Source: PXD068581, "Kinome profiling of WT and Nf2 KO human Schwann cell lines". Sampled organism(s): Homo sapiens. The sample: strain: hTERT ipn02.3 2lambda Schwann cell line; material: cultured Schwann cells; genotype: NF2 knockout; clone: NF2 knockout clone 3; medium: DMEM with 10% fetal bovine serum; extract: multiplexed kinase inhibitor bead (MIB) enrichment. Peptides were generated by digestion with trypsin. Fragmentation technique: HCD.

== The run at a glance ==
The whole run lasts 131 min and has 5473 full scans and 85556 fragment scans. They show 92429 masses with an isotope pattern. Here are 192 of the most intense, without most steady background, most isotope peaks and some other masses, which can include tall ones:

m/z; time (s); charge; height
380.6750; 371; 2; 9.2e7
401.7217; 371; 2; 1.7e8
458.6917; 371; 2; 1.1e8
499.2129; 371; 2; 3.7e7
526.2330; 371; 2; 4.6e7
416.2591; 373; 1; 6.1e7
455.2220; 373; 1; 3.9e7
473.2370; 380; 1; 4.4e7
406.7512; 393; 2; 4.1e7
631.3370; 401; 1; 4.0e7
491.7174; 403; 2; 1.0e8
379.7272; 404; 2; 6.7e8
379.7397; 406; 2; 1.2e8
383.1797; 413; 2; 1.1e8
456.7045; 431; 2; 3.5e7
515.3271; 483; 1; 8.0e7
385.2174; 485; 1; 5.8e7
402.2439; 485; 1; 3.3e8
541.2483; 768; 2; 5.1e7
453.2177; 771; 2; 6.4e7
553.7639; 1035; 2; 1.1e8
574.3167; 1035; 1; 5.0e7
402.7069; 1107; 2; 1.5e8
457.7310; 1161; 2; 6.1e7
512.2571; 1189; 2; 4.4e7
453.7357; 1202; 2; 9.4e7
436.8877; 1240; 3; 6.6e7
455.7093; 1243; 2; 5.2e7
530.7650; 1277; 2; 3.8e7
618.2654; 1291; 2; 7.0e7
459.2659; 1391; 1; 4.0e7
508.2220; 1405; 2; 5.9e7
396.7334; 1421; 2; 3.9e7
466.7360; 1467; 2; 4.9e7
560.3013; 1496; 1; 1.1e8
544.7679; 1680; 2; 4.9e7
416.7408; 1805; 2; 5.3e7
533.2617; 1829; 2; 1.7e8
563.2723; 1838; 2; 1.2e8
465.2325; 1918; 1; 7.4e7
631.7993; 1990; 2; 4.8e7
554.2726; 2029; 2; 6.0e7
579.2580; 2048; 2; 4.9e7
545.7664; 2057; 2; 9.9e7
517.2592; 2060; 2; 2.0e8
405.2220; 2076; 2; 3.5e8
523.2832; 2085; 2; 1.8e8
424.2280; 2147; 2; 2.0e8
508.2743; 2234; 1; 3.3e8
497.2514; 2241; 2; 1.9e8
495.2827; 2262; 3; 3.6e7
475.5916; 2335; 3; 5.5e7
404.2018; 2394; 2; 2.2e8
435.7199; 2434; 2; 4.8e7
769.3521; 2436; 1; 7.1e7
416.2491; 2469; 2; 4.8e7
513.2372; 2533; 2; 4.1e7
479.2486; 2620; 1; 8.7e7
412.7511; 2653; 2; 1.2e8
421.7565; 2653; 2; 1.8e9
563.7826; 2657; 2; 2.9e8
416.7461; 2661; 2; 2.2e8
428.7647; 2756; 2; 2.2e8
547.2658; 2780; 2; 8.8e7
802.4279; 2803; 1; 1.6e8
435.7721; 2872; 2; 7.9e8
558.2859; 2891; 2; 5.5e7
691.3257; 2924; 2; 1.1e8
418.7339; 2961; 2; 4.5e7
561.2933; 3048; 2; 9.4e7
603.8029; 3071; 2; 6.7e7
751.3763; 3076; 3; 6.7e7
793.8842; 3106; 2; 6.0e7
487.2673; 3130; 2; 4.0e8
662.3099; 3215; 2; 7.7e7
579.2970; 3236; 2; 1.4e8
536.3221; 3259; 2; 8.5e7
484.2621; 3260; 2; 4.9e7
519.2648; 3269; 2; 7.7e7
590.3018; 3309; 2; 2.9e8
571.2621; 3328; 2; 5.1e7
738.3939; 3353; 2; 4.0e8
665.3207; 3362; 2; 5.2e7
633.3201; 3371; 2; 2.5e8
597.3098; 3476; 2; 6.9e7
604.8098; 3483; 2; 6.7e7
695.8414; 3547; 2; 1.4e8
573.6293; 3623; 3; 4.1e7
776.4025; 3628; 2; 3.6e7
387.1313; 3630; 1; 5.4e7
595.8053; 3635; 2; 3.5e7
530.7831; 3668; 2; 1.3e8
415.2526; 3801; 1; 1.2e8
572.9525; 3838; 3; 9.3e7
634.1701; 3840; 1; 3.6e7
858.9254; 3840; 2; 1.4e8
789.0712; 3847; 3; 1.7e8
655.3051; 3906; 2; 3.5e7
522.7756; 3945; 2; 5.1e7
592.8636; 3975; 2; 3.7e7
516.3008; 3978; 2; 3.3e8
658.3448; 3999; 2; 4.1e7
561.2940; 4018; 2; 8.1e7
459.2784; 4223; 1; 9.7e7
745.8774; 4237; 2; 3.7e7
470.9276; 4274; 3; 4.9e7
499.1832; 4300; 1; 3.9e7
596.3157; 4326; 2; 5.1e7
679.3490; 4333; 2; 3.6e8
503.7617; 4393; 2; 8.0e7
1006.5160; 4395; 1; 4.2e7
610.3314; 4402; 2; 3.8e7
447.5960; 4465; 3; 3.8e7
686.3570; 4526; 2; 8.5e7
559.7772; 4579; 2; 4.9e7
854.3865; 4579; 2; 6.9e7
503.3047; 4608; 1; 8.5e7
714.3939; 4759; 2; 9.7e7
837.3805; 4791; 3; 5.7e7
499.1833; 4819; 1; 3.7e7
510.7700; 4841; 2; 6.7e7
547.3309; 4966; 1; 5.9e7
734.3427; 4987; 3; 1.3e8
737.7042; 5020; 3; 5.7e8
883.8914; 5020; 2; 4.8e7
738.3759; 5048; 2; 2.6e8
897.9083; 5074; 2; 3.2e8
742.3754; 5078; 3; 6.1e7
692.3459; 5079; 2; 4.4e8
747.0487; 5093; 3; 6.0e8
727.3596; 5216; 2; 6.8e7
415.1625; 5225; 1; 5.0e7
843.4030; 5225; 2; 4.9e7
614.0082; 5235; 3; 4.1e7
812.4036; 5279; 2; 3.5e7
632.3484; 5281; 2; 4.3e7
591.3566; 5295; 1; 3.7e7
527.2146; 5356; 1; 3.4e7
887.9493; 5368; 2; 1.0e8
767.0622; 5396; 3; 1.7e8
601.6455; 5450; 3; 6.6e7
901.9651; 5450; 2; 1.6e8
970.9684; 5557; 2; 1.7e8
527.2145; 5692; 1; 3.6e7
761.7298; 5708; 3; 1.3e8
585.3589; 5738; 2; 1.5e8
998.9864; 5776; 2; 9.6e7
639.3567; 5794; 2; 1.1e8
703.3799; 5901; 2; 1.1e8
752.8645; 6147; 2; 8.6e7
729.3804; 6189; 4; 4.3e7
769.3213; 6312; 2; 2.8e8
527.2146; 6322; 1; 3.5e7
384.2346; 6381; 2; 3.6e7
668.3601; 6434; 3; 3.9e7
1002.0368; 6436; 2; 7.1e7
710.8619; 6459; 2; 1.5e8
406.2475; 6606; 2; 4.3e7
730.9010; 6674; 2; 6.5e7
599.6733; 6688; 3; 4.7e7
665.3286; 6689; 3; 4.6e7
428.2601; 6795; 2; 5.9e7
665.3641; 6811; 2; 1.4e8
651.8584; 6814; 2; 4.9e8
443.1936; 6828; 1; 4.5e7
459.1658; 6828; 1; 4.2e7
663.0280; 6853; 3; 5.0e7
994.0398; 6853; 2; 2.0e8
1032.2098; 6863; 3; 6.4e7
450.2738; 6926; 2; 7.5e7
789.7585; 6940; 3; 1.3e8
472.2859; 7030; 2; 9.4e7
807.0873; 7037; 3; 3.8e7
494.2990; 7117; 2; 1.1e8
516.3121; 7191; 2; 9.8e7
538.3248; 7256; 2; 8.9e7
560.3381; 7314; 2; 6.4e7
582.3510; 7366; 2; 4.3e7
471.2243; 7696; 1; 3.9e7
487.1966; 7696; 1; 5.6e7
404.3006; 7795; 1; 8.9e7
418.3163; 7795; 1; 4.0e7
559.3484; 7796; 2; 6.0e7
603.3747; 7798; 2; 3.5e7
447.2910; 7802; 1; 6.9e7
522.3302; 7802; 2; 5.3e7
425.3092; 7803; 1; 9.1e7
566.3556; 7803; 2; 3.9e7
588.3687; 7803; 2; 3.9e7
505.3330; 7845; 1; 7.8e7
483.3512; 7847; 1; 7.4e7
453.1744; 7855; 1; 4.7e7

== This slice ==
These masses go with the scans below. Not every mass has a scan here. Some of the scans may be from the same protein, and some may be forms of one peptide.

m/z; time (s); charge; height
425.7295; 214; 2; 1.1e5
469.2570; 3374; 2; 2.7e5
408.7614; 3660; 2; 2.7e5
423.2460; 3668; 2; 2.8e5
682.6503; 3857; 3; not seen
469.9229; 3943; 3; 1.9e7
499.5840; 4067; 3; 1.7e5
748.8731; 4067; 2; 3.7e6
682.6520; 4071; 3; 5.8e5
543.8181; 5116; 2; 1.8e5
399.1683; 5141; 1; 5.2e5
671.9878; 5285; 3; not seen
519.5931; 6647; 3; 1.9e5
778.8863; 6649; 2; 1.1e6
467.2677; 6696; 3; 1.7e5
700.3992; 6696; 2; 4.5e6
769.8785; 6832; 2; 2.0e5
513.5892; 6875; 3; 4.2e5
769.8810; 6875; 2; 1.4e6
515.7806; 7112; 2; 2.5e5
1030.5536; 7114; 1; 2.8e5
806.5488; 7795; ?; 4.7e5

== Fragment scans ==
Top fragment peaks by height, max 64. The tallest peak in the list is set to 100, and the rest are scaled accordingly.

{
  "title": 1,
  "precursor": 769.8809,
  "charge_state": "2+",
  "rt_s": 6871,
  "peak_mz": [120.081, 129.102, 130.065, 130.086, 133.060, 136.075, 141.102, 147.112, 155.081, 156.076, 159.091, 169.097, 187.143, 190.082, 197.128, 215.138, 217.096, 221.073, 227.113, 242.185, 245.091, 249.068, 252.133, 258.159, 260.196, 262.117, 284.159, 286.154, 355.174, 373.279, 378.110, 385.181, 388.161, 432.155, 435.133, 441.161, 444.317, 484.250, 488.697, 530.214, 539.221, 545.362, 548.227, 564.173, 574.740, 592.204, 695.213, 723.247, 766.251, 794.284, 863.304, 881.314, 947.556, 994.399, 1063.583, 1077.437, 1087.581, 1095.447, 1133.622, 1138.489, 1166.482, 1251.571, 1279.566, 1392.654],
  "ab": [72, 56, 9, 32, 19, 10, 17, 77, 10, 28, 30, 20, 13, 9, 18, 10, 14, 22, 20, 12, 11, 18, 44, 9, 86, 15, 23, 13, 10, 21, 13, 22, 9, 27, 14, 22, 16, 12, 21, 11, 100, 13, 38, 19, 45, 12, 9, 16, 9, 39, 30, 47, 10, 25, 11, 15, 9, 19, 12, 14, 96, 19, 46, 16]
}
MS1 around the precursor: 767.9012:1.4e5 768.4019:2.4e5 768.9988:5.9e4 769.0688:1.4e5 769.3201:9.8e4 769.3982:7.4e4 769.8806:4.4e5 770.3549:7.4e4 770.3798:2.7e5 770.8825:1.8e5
Ions assigned:
- 147.11: y1
- 260.20: y2
- 373.28: y3
- 444.32: y4
- 545.36: y5
- 947.56: y9
- 1133.62: y11
- 592.20: b5
- 723.25: b6
- 794.28: b7
- 881.31: b8
- 994.40: b9
- 1095.45: b10
- 1166.48: b11
- 1279.57: b12
- 1392.65: b13
- 129.10: y1-H2O
- 130.09: y1-NH3
- 242.19: y2-H2O
- 863.30: b8-H2O
- 1077.44: b10-H2O
- 1138.49: a11
- 1251.57: a12
- 187.14: internal LT-CO
- 197.13: internal LT-H2O
- 215.14: internal LT
- 120.08: imm(F)
Rank 1: M[+15.9949]FE[-18.0106]GEMASLTAILK
Assignment confidence: highly likely, 85%
Protein: Ketosamine-3-kinase (FN3KRP, Q9HA64)

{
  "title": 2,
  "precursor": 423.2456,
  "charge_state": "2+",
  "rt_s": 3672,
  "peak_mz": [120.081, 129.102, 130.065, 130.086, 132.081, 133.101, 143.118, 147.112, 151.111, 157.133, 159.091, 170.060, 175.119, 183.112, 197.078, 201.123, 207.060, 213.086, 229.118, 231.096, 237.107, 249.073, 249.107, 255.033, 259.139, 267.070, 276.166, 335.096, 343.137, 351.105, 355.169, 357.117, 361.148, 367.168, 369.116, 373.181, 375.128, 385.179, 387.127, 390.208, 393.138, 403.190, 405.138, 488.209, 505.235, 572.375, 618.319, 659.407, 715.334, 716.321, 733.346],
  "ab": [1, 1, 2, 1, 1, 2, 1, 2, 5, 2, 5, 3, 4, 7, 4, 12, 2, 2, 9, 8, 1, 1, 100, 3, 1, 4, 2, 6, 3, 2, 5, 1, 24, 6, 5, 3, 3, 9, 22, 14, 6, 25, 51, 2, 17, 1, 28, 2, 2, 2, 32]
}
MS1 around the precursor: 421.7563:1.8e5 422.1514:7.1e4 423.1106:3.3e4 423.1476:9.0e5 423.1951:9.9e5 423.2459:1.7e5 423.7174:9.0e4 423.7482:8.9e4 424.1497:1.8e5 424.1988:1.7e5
Ions assigned:
- 147.11: y1
- 572.38: y5
- 659.41: y6
- 129.10: y1-H2O
- 130.09: y1-NH3
- 159.09: imm(W)
Rank 1: WSALQLK
Assignment confidence: about even, 60%
Protein: Ketosamine-3-kinase (FN3KRP, Q9HA64), if the peptide is right

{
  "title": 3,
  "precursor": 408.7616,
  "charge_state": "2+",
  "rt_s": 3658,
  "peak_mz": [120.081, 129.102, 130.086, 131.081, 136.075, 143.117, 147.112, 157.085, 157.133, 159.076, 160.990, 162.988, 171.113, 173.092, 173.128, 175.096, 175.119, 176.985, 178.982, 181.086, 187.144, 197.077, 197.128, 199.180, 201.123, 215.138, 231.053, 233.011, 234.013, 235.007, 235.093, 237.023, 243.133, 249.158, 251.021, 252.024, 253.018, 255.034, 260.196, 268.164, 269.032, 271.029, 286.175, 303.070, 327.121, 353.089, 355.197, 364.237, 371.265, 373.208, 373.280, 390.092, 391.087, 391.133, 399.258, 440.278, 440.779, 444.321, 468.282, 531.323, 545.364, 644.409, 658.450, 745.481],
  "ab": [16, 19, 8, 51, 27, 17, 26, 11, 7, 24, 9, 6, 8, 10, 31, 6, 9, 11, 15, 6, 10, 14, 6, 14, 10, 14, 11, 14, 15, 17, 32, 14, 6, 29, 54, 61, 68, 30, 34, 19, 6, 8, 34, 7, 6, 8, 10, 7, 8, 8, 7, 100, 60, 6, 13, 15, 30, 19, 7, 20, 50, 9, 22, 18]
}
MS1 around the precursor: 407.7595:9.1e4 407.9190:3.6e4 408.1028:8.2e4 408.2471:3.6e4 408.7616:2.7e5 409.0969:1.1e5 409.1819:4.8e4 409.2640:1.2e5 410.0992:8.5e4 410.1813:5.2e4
Relative to scan 1, this peptide measures about 722.24 Da lighter. Recurring here: that scan's y1, y2, y3, y4 and y5. Shifted by that mass: scan 1's b8 to 159.08 (b2 here), b10 to 373.21 (b4 here).
Ions assigned:
- 147.11: y1
- 260.20: y2
- 373.28: y3
- 444.32: y4
- 545.36: y5
- 658.45: y6
- 745.48: y7
- 159.08: b2
- 373.21: b4
- 129.10: y1-H2O
- 130.09: y1-NH3
- 364.24: y7-H2O++
- 355.20: b4-H2O
- 131.08: a2
- 268.16: internal LTA-H2O
- 286.18: internal LTA
- 399.26: internal LTAI
Rank 1: ASLTAILK
Assignment confidence: almost certain, 99%
Protein: Ketosamine-3-kinase (FN3KRP, Q9HA64)

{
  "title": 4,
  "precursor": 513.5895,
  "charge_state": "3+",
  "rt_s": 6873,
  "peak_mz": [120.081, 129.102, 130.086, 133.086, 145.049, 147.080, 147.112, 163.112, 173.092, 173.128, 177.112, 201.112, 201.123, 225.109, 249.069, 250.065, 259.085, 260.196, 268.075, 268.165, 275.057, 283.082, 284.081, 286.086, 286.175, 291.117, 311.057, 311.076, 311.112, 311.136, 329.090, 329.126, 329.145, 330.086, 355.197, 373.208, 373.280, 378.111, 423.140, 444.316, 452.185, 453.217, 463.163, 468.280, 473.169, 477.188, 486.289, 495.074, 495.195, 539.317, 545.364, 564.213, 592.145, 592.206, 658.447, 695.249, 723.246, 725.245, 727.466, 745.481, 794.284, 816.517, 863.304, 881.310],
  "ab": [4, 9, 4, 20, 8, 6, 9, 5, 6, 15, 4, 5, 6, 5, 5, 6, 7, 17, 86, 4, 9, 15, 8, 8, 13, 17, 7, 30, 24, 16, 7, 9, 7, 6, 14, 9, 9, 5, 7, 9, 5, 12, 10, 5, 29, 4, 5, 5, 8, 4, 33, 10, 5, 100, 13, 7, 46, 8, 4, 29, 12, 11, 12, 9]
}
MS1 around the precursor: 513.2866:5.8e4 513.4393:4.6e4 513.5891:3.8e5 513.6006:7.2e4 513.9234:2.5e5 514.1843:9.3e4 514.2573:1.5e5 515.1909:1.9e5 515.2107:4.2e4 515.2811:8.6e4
The same neutral mass as scan 1, at another charge and at about the same time. The peaks in common include scan 1's b6, b7, b8, y1, y2, y3, y4 and y5.
Ions assigned:
- 147.11: y1
- 260.20: y2
- 373.28: y3
- 444.32: y4
- 545.36: y5
- 658.45: y6
- 745.48: y7
- 816.52: y8
- 463.16: b4
- 592.21: b5
- 723.25: b6
- 794.28: b7
- 881.31: b8
- 129.10: y1-H2O
- 130.09: y1-NH3
- 727.47: y7-H2O
- 863.30: b8-H2O
- 564.21: a5
- 695.25: a6
- 268.17: internal LTA-H2O
- 286.18: internal LTA
- 373.21: internal ASLT
- 120.08: imm(F)
Rank 1: M[+15.9949]FE[-18.0106]GEMASLTAILK
Assignment confidence: about even, 55%
Could also be: M[+15.9949]FEGE[-18.0106]MASLTAILK (less likely, 30%)
These differ only in where the modification sits.
Protein: Ketosamine-3-kinase (FN3KRP, Q9HA64)

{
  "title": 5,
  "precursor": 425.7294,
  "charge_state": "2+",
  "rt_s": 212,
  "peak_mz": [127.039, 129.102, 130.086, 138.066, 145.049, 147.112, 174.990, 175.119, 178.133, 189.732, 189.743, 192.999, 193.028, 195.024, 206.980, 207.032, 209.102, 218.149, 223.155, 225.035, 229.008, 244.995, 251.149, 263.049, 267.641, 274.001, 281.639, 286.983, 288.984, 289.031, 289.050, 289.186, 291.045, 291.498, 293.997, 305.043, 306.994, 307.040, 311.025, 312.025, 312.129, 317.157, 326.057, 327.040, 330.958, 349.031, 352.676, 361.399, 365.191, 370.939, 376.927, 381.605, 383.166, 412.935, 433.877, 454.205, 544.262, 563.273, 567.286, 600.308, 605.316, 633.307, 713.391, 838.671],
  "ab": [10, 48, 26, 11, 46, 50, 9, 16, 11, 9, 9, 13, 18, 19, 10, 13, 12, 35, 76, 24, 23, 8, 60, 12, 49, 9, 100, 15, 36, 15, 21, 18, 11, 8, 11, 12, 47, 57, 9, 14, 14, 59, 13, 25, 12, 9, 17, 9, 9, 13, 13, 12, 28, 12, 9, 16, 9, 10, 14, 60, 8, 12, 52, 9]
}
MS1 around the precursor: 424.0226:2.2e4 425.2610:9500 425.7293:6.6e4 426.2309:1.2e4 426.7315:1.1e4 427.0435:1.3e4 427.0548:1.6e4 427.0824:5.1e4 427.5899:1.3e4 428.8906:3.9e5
Ions assigned:
- 147.11: y1
- 218.15: y2
- 289.19: y3
- 600.31: y6
- 713.39: y7
- 251.15: b2
- 281.64: b5++
- 633.31: b6
- 317.16: b6++
- 352.68: b7++
- 129.10: y1-H2O
- 130.09: y1-NH3
- 544.26: b5-H2O
- 223.16: a2
- 605.32: a6
- 312.13: internal SSH
- 383.17: internal SSHA
Rank 1: HLSSHAAK
Assignment confidence: almost certain, 98%
Protein: Ketosamine-3-kinase (FN3KRP, Q9HA64)

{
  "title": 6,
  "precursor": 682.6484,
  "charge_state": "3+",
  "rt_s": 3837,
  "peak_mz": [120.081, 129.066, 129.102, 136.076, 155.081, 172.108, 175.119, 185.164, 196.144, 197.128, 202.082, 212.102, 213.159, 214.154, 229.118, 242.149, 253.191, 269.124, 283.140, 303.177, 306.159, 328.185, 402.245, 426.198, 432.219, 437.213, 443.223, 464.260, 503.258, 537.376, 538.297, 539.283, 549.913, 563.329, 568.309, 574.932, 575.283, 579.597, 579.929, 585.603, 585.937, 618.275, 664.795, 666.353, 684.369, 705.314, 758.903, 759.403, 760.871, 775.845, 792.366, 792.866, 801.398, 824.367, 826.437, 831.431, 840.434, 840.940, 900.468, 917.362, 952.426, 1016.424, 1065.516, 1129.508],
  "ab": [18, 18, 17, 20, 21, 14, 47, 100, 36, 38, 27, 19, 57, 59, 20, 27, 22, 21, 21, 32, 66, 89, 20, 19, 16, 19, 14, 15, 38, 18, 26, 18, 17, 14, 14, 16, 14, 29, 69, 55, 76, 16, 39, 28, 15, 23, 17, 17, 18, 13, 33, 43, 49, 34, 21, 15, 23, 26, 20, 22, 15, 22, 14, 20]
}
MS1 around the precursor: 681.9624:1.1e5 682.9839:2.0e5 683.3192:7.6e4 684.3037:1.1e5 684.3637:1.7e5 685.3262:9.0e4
Ions assigned:
- 175.12: y1
- 306.16: y2
- 775.85: y14++
- 824.37: y15++
- 213.16: b2
- 328.19: b3
- 917.36: y7-CH4SO
- 1016.42: y8-CH4SO
- 1129.51: y9-CH4SO
- 792.37: y15-CH4SO++
- 185.16: a2
- 202.08: internal GGS
- 212.10: internal PGG
- 269.12: internal PGGG
- 283.14: internal APGG
- 792.87: y15-CH4SO++ iso1
Rank 1: VLDAPGGGSVLVM[+15.9949]EHM[+15.9949]DMR
Assignment confidence: highly likely, 90%
Protein: Ketosamine-3-kinase (FN3KRP, Q9HA64)

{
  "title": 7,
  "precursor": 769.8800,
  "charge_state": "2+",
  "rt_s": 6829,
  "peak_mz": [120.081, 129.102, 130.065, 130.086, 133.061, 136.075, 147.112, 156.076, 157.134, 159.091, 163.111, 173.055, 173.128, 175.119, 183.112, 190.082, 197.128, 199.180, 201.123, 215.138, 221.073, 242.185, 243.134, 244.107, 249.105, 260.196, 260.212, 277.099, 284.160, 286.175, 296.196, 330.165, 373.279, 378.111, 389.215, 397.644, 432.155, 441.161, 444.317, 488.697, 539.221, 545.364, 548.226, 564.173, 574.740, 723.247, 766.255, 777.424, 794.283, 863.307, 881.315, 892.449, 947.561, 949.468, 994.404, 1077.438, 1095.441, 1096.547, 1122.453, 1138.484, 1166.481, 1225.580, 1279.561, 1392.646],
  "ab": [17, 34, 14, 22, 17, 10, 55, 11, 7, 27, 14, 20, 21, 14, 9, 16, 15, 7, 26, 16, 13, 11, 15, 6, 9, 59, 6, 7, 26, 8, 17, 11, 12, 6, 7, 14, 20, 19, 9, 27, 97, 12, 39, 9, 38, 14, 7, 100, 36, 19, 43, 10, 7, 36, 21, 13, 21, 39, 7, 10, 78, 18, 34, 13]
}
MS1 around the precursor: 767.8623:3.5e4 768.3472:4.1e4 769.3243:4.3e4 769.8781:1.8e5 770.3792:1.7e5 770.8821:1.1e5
Ions assigned:
- 147.11: y1
- 260.20: y2
- 373.28: y3
- 444.32: y4
- 545.36: y5
- 947.56: y9
- 723.25: b6
- 794.28: b7
- 881.32: b8
- 994.40: b9
- 1095.44: b10
- 1166.48: b11
- 1279.56: b12
- 1392.65: b13
- 129.10: y1-H2O
- 130.09: y1-NH3
- 242.19: y2-H2O
- 277.10: b2-H2O
- 863.31: b8-H2O
- 1077.44: b10-H2O
- 1138.48: a11
- 286.18: internal LTA
- 120.08: imm(F)
Rank 1: M[+15.9949]FE[-18.0106]GEMASLTAILK
Assignment confidence: about even, 40%
Could also be: M[+15.9949]FEGE[-18.0106]MASLTAILK (about even, 40%)
These differ only in where the modification sits.
Protein: Ketosamine-3-kinase (FN3KRP, Q9HA64), if the peptide is right

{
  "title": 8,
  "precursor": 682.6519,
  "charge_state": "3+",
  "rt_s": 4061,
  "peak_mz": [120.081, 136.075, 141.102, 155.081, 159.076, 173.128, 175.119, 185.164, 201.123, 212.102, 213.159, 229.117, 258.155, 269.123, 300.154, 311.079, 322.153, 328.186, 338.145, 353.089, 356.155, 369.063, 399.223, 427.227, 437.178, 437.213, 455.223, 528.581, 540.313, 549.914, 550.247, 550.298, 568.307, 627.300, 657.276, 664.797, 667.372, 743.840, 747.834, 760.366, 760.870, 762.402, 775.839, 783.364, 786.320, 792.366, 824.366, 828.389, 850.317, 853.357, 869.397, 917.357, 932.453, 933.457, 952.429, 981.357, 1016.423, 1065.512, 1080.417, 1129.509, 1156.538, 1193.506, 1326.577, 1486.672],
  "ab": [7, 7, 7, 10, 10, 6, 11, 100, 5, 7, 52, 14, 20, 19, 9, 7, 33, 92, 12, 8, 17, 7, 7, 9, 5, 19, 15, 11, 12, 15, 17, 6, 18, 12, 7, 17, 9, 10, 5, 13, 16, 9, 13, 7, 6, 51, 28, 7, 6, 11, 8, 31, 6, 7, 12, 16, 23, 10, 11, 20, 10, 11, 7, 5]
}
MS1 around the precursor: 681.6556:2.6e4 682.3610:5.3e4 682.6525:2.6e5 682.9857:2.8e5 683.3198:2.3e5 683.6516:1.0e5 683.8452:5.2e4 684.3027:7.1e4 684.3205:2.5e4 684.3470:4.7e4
The same precursor as scan 6, but 4 min later. A modification may sit on another residue here, which would move the fragments between the two sites. Shared peaks include that scan's b2, b3, y1, y14++ and y15++.
Ions assigned:
- 175.12: y1
- 322.15: y2
- 437.18: y3
- 850.32: y6
- 981.36: y7
- 1080.42: y8
- 1193.51: y9
- 775.84: y14++
- 824.37: y15++
- 213.16: b2
- 328.19: b3
- 399.22: b4
- 258.16: y2-CH4SO
- 657.28: y5-CH4SO
- 786.32: y6-CH4SO
- 917.36: y7-CH4SO
- 1016.42: y8-CH4SO
- 1129.51: y9-CH4SO
- 1486.67: y14-CH4SO
- 743.84: y14-CH4SO++
- 792.37: y15-CH4SO++
- 185.16: a2
- 212.10: internal PGG
- 269.12: internal PGGG
- 300.15: internal LDA
- 356.16: internal PGGGS
- 455.22: internal PGGGSV
Rank 1: VLDAPGGGSVLVMEHM[+15.9949]DM[+15.9949]R
Assignment confidence: highly likely, 95%
Protein: Ketosamine-3-kinase (FN3KRP, Q9HA64)

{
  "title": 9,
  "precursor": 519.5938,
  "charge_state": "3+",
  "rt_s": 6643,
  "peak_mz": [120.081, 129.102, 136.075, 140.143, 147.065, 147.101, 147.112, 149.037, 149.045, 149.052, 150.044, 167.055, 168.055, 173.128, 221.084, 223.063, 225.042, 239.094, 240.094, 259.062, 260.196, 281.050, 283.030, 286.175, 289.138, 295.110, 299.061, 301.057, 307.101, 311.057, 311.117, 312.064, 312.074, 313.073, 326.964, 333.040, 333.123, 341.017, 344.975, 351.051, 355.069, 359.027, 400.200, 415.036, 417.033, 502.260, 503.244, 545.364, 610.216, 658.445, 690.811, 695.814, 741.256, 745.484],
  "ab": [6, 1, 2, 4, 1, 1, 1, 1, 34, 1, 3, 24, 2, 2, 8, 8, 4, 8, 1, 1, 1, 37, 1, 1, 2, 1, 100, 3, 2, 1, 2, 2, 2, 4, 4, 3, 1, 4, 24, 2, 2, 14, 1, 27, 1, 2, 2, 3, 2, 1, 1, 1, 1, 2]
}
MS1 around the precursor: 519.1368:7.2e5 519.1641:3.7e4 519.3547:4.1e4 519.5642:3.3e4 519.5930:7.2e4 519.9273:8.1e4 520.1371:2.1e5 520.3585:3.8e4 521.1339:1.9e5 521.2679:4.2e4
Compared with scan 1, this peptide measures about 18.01 Da heavier. Shared peaks include scan 1's y1, y2 and y5. Moved by the same mass: scan 1's b5 to 610.22, b6 to 741.26.
Ions assigned:
- 147.11: y1
- 260.20: y2
- 545.36: y5
- 658.45: y6
- 745.48: y7
- 295.11: b2
- 610.22: b5
- 741.26: b6
- 129.10: y1-H2O
- 120.08: imm(F)
Rank 1: M[+15.9949]FEGEMASLTAILK
Assignment confidence: highly likely, 90%
Protein: Ketosamine-3-kinase (FN3KRP, Q9HA64)

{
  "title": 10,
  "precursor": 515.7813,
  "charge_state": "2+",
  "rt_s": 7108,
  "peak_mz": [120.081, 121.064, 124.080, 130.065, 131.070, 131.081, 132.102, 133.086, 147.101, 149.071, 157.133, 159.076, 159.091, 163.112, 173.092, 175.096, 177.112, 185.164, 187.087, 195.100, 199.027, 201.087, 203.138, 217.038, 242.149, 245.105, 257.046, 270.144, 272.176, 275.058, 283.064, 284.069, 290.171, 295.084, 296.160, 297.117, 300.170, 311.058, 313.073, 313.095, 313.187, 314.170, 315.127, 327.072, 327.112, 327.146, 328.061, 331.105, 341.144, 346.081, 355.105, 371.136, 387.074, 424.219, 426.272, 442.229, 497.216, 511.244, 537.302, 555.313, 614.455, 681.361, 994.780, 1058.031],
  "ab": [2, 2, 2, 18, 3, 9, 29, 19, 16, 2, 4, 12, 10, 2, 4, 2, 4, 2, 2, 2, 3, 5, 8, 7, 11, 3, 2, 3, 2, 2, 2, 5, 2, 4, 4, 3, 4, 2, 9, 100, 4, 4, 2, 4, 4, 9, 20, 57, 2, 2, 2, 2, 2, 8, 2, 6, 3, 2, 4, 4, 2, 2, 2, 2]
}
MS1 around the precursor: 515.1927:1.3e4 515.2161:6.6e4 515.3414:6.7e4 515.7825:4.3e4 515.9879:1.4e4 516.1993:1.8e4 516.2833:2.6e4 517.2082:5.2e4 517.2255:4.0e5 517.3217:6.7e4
Ions assigned:
- 132.10: y1
- 203.14: y2
- 290.17: y3
- 201.09: b2
- 314.17: b3
- 442.23: b4
- 555.31: b5
- 296.16: b3-H2O
- 424.22: b4-H2O
- 537.30: b5-H2O
- 173.09: a2
- 159.09: imm(W)
Rank 1: EALQLWSAL
Assignment confidence: almost certain, 99%
Protein: Ketosamine-3-kinase (FN3KRP, Q9HA64)

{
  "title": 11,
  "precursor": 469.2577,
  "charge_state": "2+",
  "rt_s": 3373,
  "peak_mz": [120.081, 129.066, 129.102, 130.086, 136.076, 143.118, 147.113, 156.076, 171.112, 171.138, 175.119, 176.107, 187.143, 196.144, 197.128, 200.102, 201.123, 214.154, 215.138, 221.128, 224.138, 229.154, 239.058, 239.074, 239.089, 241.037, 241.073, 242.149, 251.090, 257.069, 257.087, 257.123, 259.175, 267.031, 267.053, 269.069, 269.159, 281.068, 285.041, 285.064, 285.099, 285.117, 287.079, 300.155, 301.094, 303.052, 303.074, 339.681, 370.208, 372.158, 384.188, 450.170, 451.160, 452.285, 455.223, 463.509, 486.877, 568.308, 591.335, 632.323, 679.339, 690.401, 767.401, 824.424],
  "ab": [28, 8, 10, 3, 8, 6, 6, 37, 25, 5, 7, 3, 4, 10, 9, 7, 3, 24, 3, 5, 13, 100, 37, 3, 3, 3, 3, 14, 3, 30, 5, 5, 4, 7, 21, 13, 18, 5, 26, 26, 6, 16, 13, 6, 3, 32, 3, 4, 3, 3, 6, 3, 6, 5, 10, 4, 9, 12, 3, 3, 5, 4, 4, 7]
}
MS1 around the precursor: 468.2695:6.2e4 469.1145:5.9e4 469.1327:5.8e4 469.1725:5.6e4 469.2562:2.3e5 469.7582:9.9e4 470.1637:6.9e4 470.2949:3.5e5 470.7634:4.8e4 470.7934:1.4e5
Ions assigned:
- 156.08: y1
- 269.16: y2
- 384.19: y3
- 455.22: y4
- 568.31: y5
- 767.40: y7
- 824.42: y8
- 171.11: b2
- 242.15: b3
- 370.21: b4
- 679.34: y6-NH3
- 339.68: y6-H2O++
- 224.14: b3-H2O
- 143.12: a2
- 214.15: a3
- 257.12: internal GAQ
- 300.16: internal LAD
Rank 1: LGAQLADLH
Assignment confidence: almost certain, 99%
Protein: Ketosamine-3-kinase (FN3KRP, Q9HA64)

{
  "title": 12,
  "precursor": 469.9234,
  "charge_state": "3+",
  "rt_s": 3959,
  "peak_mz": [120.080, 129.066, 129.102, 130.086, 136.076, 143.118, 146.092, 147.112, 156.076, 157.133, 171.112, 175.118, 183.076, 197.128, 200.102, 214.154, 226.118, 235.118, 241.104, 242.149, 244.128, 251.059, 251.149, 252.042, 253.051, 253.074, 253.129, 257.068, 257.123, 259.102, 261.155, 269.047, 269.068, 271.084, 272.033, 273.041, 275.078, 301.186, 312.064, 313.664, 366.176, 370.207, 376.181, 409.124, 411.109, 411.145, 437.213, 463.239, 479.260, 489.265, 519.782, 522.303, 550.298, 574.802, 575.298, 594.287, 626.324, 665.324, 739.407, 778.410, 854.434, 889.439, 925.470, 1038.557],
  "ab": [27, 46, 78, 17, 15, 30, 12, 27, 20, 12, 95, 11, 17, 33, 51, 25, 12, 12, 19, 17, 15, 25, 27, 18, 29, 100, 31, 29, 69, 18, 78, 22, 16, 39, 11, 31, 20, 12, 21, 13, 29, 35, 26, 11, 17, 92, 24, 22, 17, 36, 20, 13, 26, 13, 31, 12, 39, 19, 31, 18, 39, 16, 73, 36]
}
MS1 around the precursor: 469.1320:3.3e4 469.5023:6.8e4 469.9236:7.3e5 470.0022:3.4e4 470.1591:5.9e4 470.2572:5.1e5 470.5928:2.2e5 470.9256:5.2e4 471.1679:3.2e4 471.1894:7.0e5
Against scan 11, the neutral mass is about 470.25 Da heavier. Recurring here: scan 11's b2, b3 and b4. Moved by the same mass: scan 11's y1 to 626.32 (y5 here), y2 to 739.41 (y6 here), y3 to 854.43 (y7 here), y4 to 925.47 (y8 here), y5 to 1038.56 (y9 here).
Ions assigned:
- 147.11: y1
- 261.16: y2
- 376.18: y3
- 489.27: y4
- 626.32: y5
- 313.66: y5++
- 739.41: y6
- 854.43: y7
- 925.47: y8
- 463.24: y8++
- 1038.56: y9
- 519.78: y9++
- 171.11: b2
- 242.15: b3
- 370.21: b4
- 129.10: y1-H2O
- 130.09: y1-NH3
- 244.13: y2-NH3
- 574.80: y10-H2O++
- 575.30: y10-NH3++
- 143.12: a2
- 214.15: a3
- 257.12: internal GAQ
- 366.18: internal DLH
- 437.21: internal ADLH
- 479.26: internal DLHL
Rank 1: LGAQLADLHLDNK
Assignment confidence: almost certain, 99%
Protein: Ketosamine-3-kinase (FN3KRP, Q9HA64)

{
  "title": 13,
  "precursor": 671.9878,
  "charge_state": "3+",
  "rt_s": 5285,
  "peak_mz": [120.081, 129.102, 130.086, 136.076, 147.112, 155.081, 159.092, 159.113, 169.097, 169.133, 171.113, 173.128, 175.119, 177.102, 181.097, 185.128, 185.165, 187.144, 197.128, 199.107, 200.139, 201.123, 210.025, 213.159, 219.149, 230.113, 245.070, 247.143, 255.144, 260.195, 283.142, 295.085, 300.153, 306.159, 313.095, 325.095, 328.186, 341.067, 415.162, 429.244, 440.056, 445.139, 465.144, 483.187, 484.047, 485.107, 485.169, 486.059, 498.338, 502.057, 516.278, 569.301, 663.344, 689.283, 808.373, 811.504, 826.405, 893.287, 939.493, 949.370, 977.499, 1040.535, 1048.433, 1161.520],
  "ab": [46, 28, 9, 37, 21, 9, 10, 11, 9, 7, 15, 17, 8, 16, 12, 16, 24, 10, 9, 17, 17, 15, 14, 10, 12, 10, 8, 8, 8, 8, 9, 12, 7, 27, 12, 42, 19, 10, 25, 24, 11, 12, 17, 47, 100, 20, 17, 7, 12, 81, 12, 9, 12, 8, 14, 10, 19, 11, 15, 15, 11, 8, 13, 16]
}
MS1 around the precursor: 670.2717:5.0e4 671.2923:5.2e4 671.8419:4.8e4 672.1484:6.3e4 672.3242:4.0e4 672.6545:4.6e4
Relative to scan 6, the neutral mass is about 31.98 Da lighter. Recurring here: scan 6's b2, b3, y1 and y2. Moved by the same mass, divided by the ion's charge: that scan's y15++ to 808.37.
Ions assigned:
- 175.12: y1
- 306.16: y2
- 689.28: y5
- 949.37: y7
- 1048.43: y8
- 1161.52: y9
- 808.37: y15++
- 213.16: b2
- 328.19: b3
- 185.17: a2
Rank 1: VLDAPGGGSVLVMEHMDMR
Assignment confidence: highly likely, 90%
Protein: Ketosamine-3-kinase (FN3KRP, Q9HA64)

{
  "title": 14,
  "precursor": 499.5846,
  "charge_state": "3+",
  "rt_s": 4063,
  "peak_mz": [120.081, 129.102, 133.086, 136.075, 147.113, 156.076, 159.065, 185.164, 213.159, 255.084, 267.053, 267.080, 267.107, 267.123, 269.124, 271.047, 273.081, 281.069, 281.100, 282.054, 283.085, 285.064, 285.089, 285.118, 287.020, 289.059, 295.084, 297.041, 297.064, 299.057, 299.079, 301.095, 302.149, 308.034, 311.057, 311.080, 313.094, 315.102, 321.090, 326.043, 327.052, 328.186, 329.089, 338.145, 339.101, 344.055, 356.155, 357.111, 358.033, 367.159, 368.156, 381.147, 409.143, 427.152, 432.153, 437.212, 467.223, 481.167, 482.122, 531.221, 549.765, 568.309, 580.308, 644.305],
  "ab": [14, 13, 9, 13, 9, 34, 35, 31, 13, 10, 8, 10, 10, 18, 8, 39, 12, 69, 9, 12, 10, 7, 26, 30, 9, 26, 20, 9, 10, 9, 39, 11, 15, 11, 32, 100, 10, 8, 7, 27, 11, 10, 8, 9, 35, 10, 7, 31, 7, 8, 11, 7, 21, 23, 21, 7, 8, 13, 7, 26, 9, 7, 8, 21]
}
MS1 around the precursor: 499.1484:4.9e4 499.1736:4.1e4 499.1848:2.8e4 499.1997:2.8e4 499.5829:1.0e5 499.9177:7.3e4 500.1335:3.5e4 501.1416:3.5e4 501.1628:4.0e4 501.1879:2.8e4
Compared with scan 6, this peptide measures about 549.19 Da lighter. Shared peaks include that scan's b2 and b3. Moved by the same mass, divided by the ion's charge: scan 6's y15++ to 549.77 (y11++ here).
Ions assigned:
- 156.08: y1
- 285.12: y2
- 432.15: y3
- 531.22: y4
- 644.31: y5
- 549.77: y11++
- 213.16: b2
- 328.19: b3
- 267.11: y2-H2O
- 368.16: y3-CH4SO
- 467.22: y4-CH4SO
- 580.31: y5-CH4SO
- 185.16: a2
Rank 1: VLDAPGGGSVLVM[+15.9949]EH
Assignment confidence: almost certain, 99%
Protein: Ketosamine-3-kinase (FN3KRP, Q9HA64)

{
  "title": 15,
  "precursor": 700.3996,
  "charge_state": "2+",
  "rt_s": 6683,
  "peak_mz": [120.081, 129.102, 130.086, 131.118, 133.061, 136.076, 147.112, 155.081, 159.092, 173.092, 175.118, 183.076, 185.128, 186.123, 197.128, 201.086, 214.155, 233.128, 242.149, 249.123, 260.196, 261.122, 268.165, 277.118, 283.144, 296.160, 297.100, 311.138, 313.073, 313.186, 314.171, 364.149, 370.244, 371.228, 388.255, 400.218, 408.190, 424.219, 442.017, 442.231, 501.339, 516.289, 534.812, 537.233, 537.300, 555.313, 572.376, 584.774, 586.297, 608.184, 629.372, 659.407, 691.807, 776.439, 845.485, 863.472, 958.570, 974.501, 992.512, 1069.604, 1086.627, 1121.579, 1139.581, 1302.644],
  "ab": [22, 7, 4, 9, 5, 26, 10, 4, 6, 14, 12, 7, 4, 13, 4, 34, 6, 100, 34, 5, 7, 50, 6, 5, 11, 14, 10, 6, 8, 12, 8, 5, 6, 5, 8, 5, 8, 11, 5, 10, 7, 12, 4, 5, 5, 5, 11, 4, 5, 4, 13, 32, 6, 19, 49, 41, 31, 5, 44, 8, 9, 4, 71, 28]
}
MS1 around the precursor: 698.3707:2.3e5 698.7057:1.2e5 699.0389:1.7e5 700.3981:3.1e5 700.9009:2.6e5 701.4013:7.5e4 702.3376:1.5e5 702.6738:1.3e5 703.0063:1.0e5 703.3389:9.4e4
Compared with scan 10, this peptide measures about 369.24 Da heavier. Recurring here: scan 10's b2, b3, b4 and b5. Shifted by that mass: that scan's y1 to 501.34 (y4 here), y2 to 572.38 (y5 here), y3 to 659.41 (y6 here).
Ions assigned:
- 147.11: y1
- 260.20: y2
- 388.26: y3
- 501.34: y4
- 572.38: y5
- 659.41: y6
- 845.49: y7
- 958.57: y8
- 1086.63: y9
- 201.09: b2
- 314.17: b3
- 442.23: b4
- 555.31: b5
- 129.10: y1-H2O
- 130.09: y1-NH3
- 370.24: y3-H2O
- 371.23: y3-NH3
- 1069.60: y9-NH3
- 534.81: y9-H2O++
- 183.08: b2-H2O
- 296.16: b3-H2O
- 424.22: b4-H2O
- 537.30: b5-H2O
- 173.09: a2
- 313.19: internal ALQ
- 400.22: internal SALQ
- 159.09: imm(W)
Rank 1: EALQLWSALQLK
Assignment confidence: almost certain, 99%
Protein: Ketosamine-3-kinase (FN3KRP, Q9HA64)

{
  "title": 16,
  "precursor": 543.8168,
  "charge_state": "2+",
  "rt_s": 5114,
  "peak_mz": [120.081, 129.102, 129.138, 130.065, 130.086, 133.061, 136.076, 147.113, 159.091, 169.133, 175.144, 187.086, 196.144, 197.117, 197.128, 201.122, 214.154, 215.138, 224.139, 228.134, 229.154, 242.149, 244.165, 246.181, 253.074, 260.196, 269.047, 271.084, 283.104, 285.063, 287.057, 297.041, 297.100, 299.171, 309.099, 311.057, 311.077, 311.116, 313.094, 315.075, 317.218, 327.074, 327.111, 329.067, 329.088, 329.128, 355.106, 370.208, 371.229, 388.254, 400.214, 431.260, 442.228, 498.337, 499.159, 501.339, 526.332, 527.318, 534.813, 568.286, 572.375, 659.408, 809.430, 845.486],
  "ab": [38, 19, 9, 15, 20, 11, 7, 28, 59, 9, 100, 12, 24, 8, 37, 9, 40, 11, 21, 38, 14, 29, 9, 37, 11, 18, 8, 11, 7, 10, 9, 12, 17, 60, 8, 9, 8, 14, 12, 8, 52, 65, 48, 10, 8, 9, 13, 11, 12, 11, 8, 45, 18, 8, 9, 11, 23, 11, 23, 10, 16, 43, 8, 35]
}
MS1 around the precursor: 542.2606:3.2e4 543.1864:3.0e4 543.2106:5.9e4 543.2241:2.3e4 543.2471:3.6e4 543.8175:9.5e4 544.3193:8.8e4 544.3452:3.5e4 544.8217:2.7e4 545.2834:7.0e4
Relative to scan 15, this peptide measures about 313.17 Da lighter. The peaks in common include scan 15's y1, y2, y3, y4, y5, y6 and y7. Shifted by that mass: that scan's b5 to 242.15 (b2 here).
Ions assigned:
- 147.11: y1
- 260.20: y2
- 388.25: y3
- 501.34: y4
- 572.38: y5
- 659.41: y6
- 845.49: y7
- 242.15: b2
- 129.10: y1-H2O
- 130.09: y1-NH3
- 371.23: y3-NH3
- 224.14: b2-H2O
- 568.29: b5-H2O
- 809.43: b7-H2O
- 214.15: a2
- 534.81: parent-H2O++
- 159.09: imm(W)
Rank 1: QLWSALQLK
Assignment confidence: almost certain, 99%
Protein: Ketosamine-3-kinase (FN3KRP, Q9HA64)

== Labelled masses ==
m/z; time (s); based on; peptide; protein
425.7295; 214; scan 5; HLSSHAAK; FN3KRP
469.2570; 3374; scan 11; LGAQLADLH; FN3KRP
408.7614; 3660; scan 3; ASLTAILK; FN3KRP
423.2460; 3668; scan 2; WSALQLK (uncertain); FN3KRP, if the peptide is right
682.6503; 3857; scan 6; VLDAPGGGSVLVM[+15.9949]EHM[+15.9949]DMR; FN3KRP
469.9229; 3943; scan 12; LGAQLADLHLDNK; FN3KRP
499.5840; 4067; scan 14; VLDAPGGGSVLVM[+15.9949]EH; FN3KRP
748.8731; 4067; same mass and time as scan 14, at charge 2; VLDAPGGGSVLVM[+15.9949]EH; FN3KRP
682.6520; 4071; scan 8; VLDAPGGGSVLVMEHM[+15.9949]DM[+15.9949]R; FN3KRP
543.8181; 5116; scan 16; QLWSALQLK; FN3KRP
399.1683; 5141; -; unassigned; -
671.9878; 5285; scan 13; VLDAPGGGSVLVMEHMDMR; FN3KRP
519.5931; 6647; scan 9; M[+15.9949]FEGEMASLTAILK; FN3KRP
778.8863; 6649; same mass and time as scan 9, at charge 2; M[+15.9949]FEGEMASLTAILK; FN3KRP
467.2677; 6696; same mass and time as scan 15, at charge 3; EALQLWSALQLK; FN3KRP
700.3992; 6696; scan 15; EALQLWSALQLK; FN3KRP
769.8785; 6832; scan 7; M[+15.9949]FE[-18.0106]GEMASLTAILK (only a guess); FN3KRP, if the peptide is right
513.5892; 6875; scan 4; M[+15.9949]FE[-18.0106]GEMASLTAILK (site uncertain); FN3KRP
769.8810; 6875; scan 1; M[+15.9949]FE[-18.0106]GEMASLTAILK; FN3KRP
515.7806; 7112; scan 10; EALQLWSAL; FN3KRP
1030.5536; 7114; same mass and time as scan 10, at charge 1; EALQLWSAL; FN3KRP
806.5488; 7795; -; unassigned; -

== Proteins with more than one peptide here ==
- Scans 1, 3, 4, 5, 6, 8, 9, 10, 11, 12, 13, 14, 15 and 16: 10 peptides of Ketosamine-3-kinase (FN3KRP, Q9HA64). These scans cover residues 51-64, 76-115 and 188-199 of its 309 residues. Scans 2 and 7 may belong here too.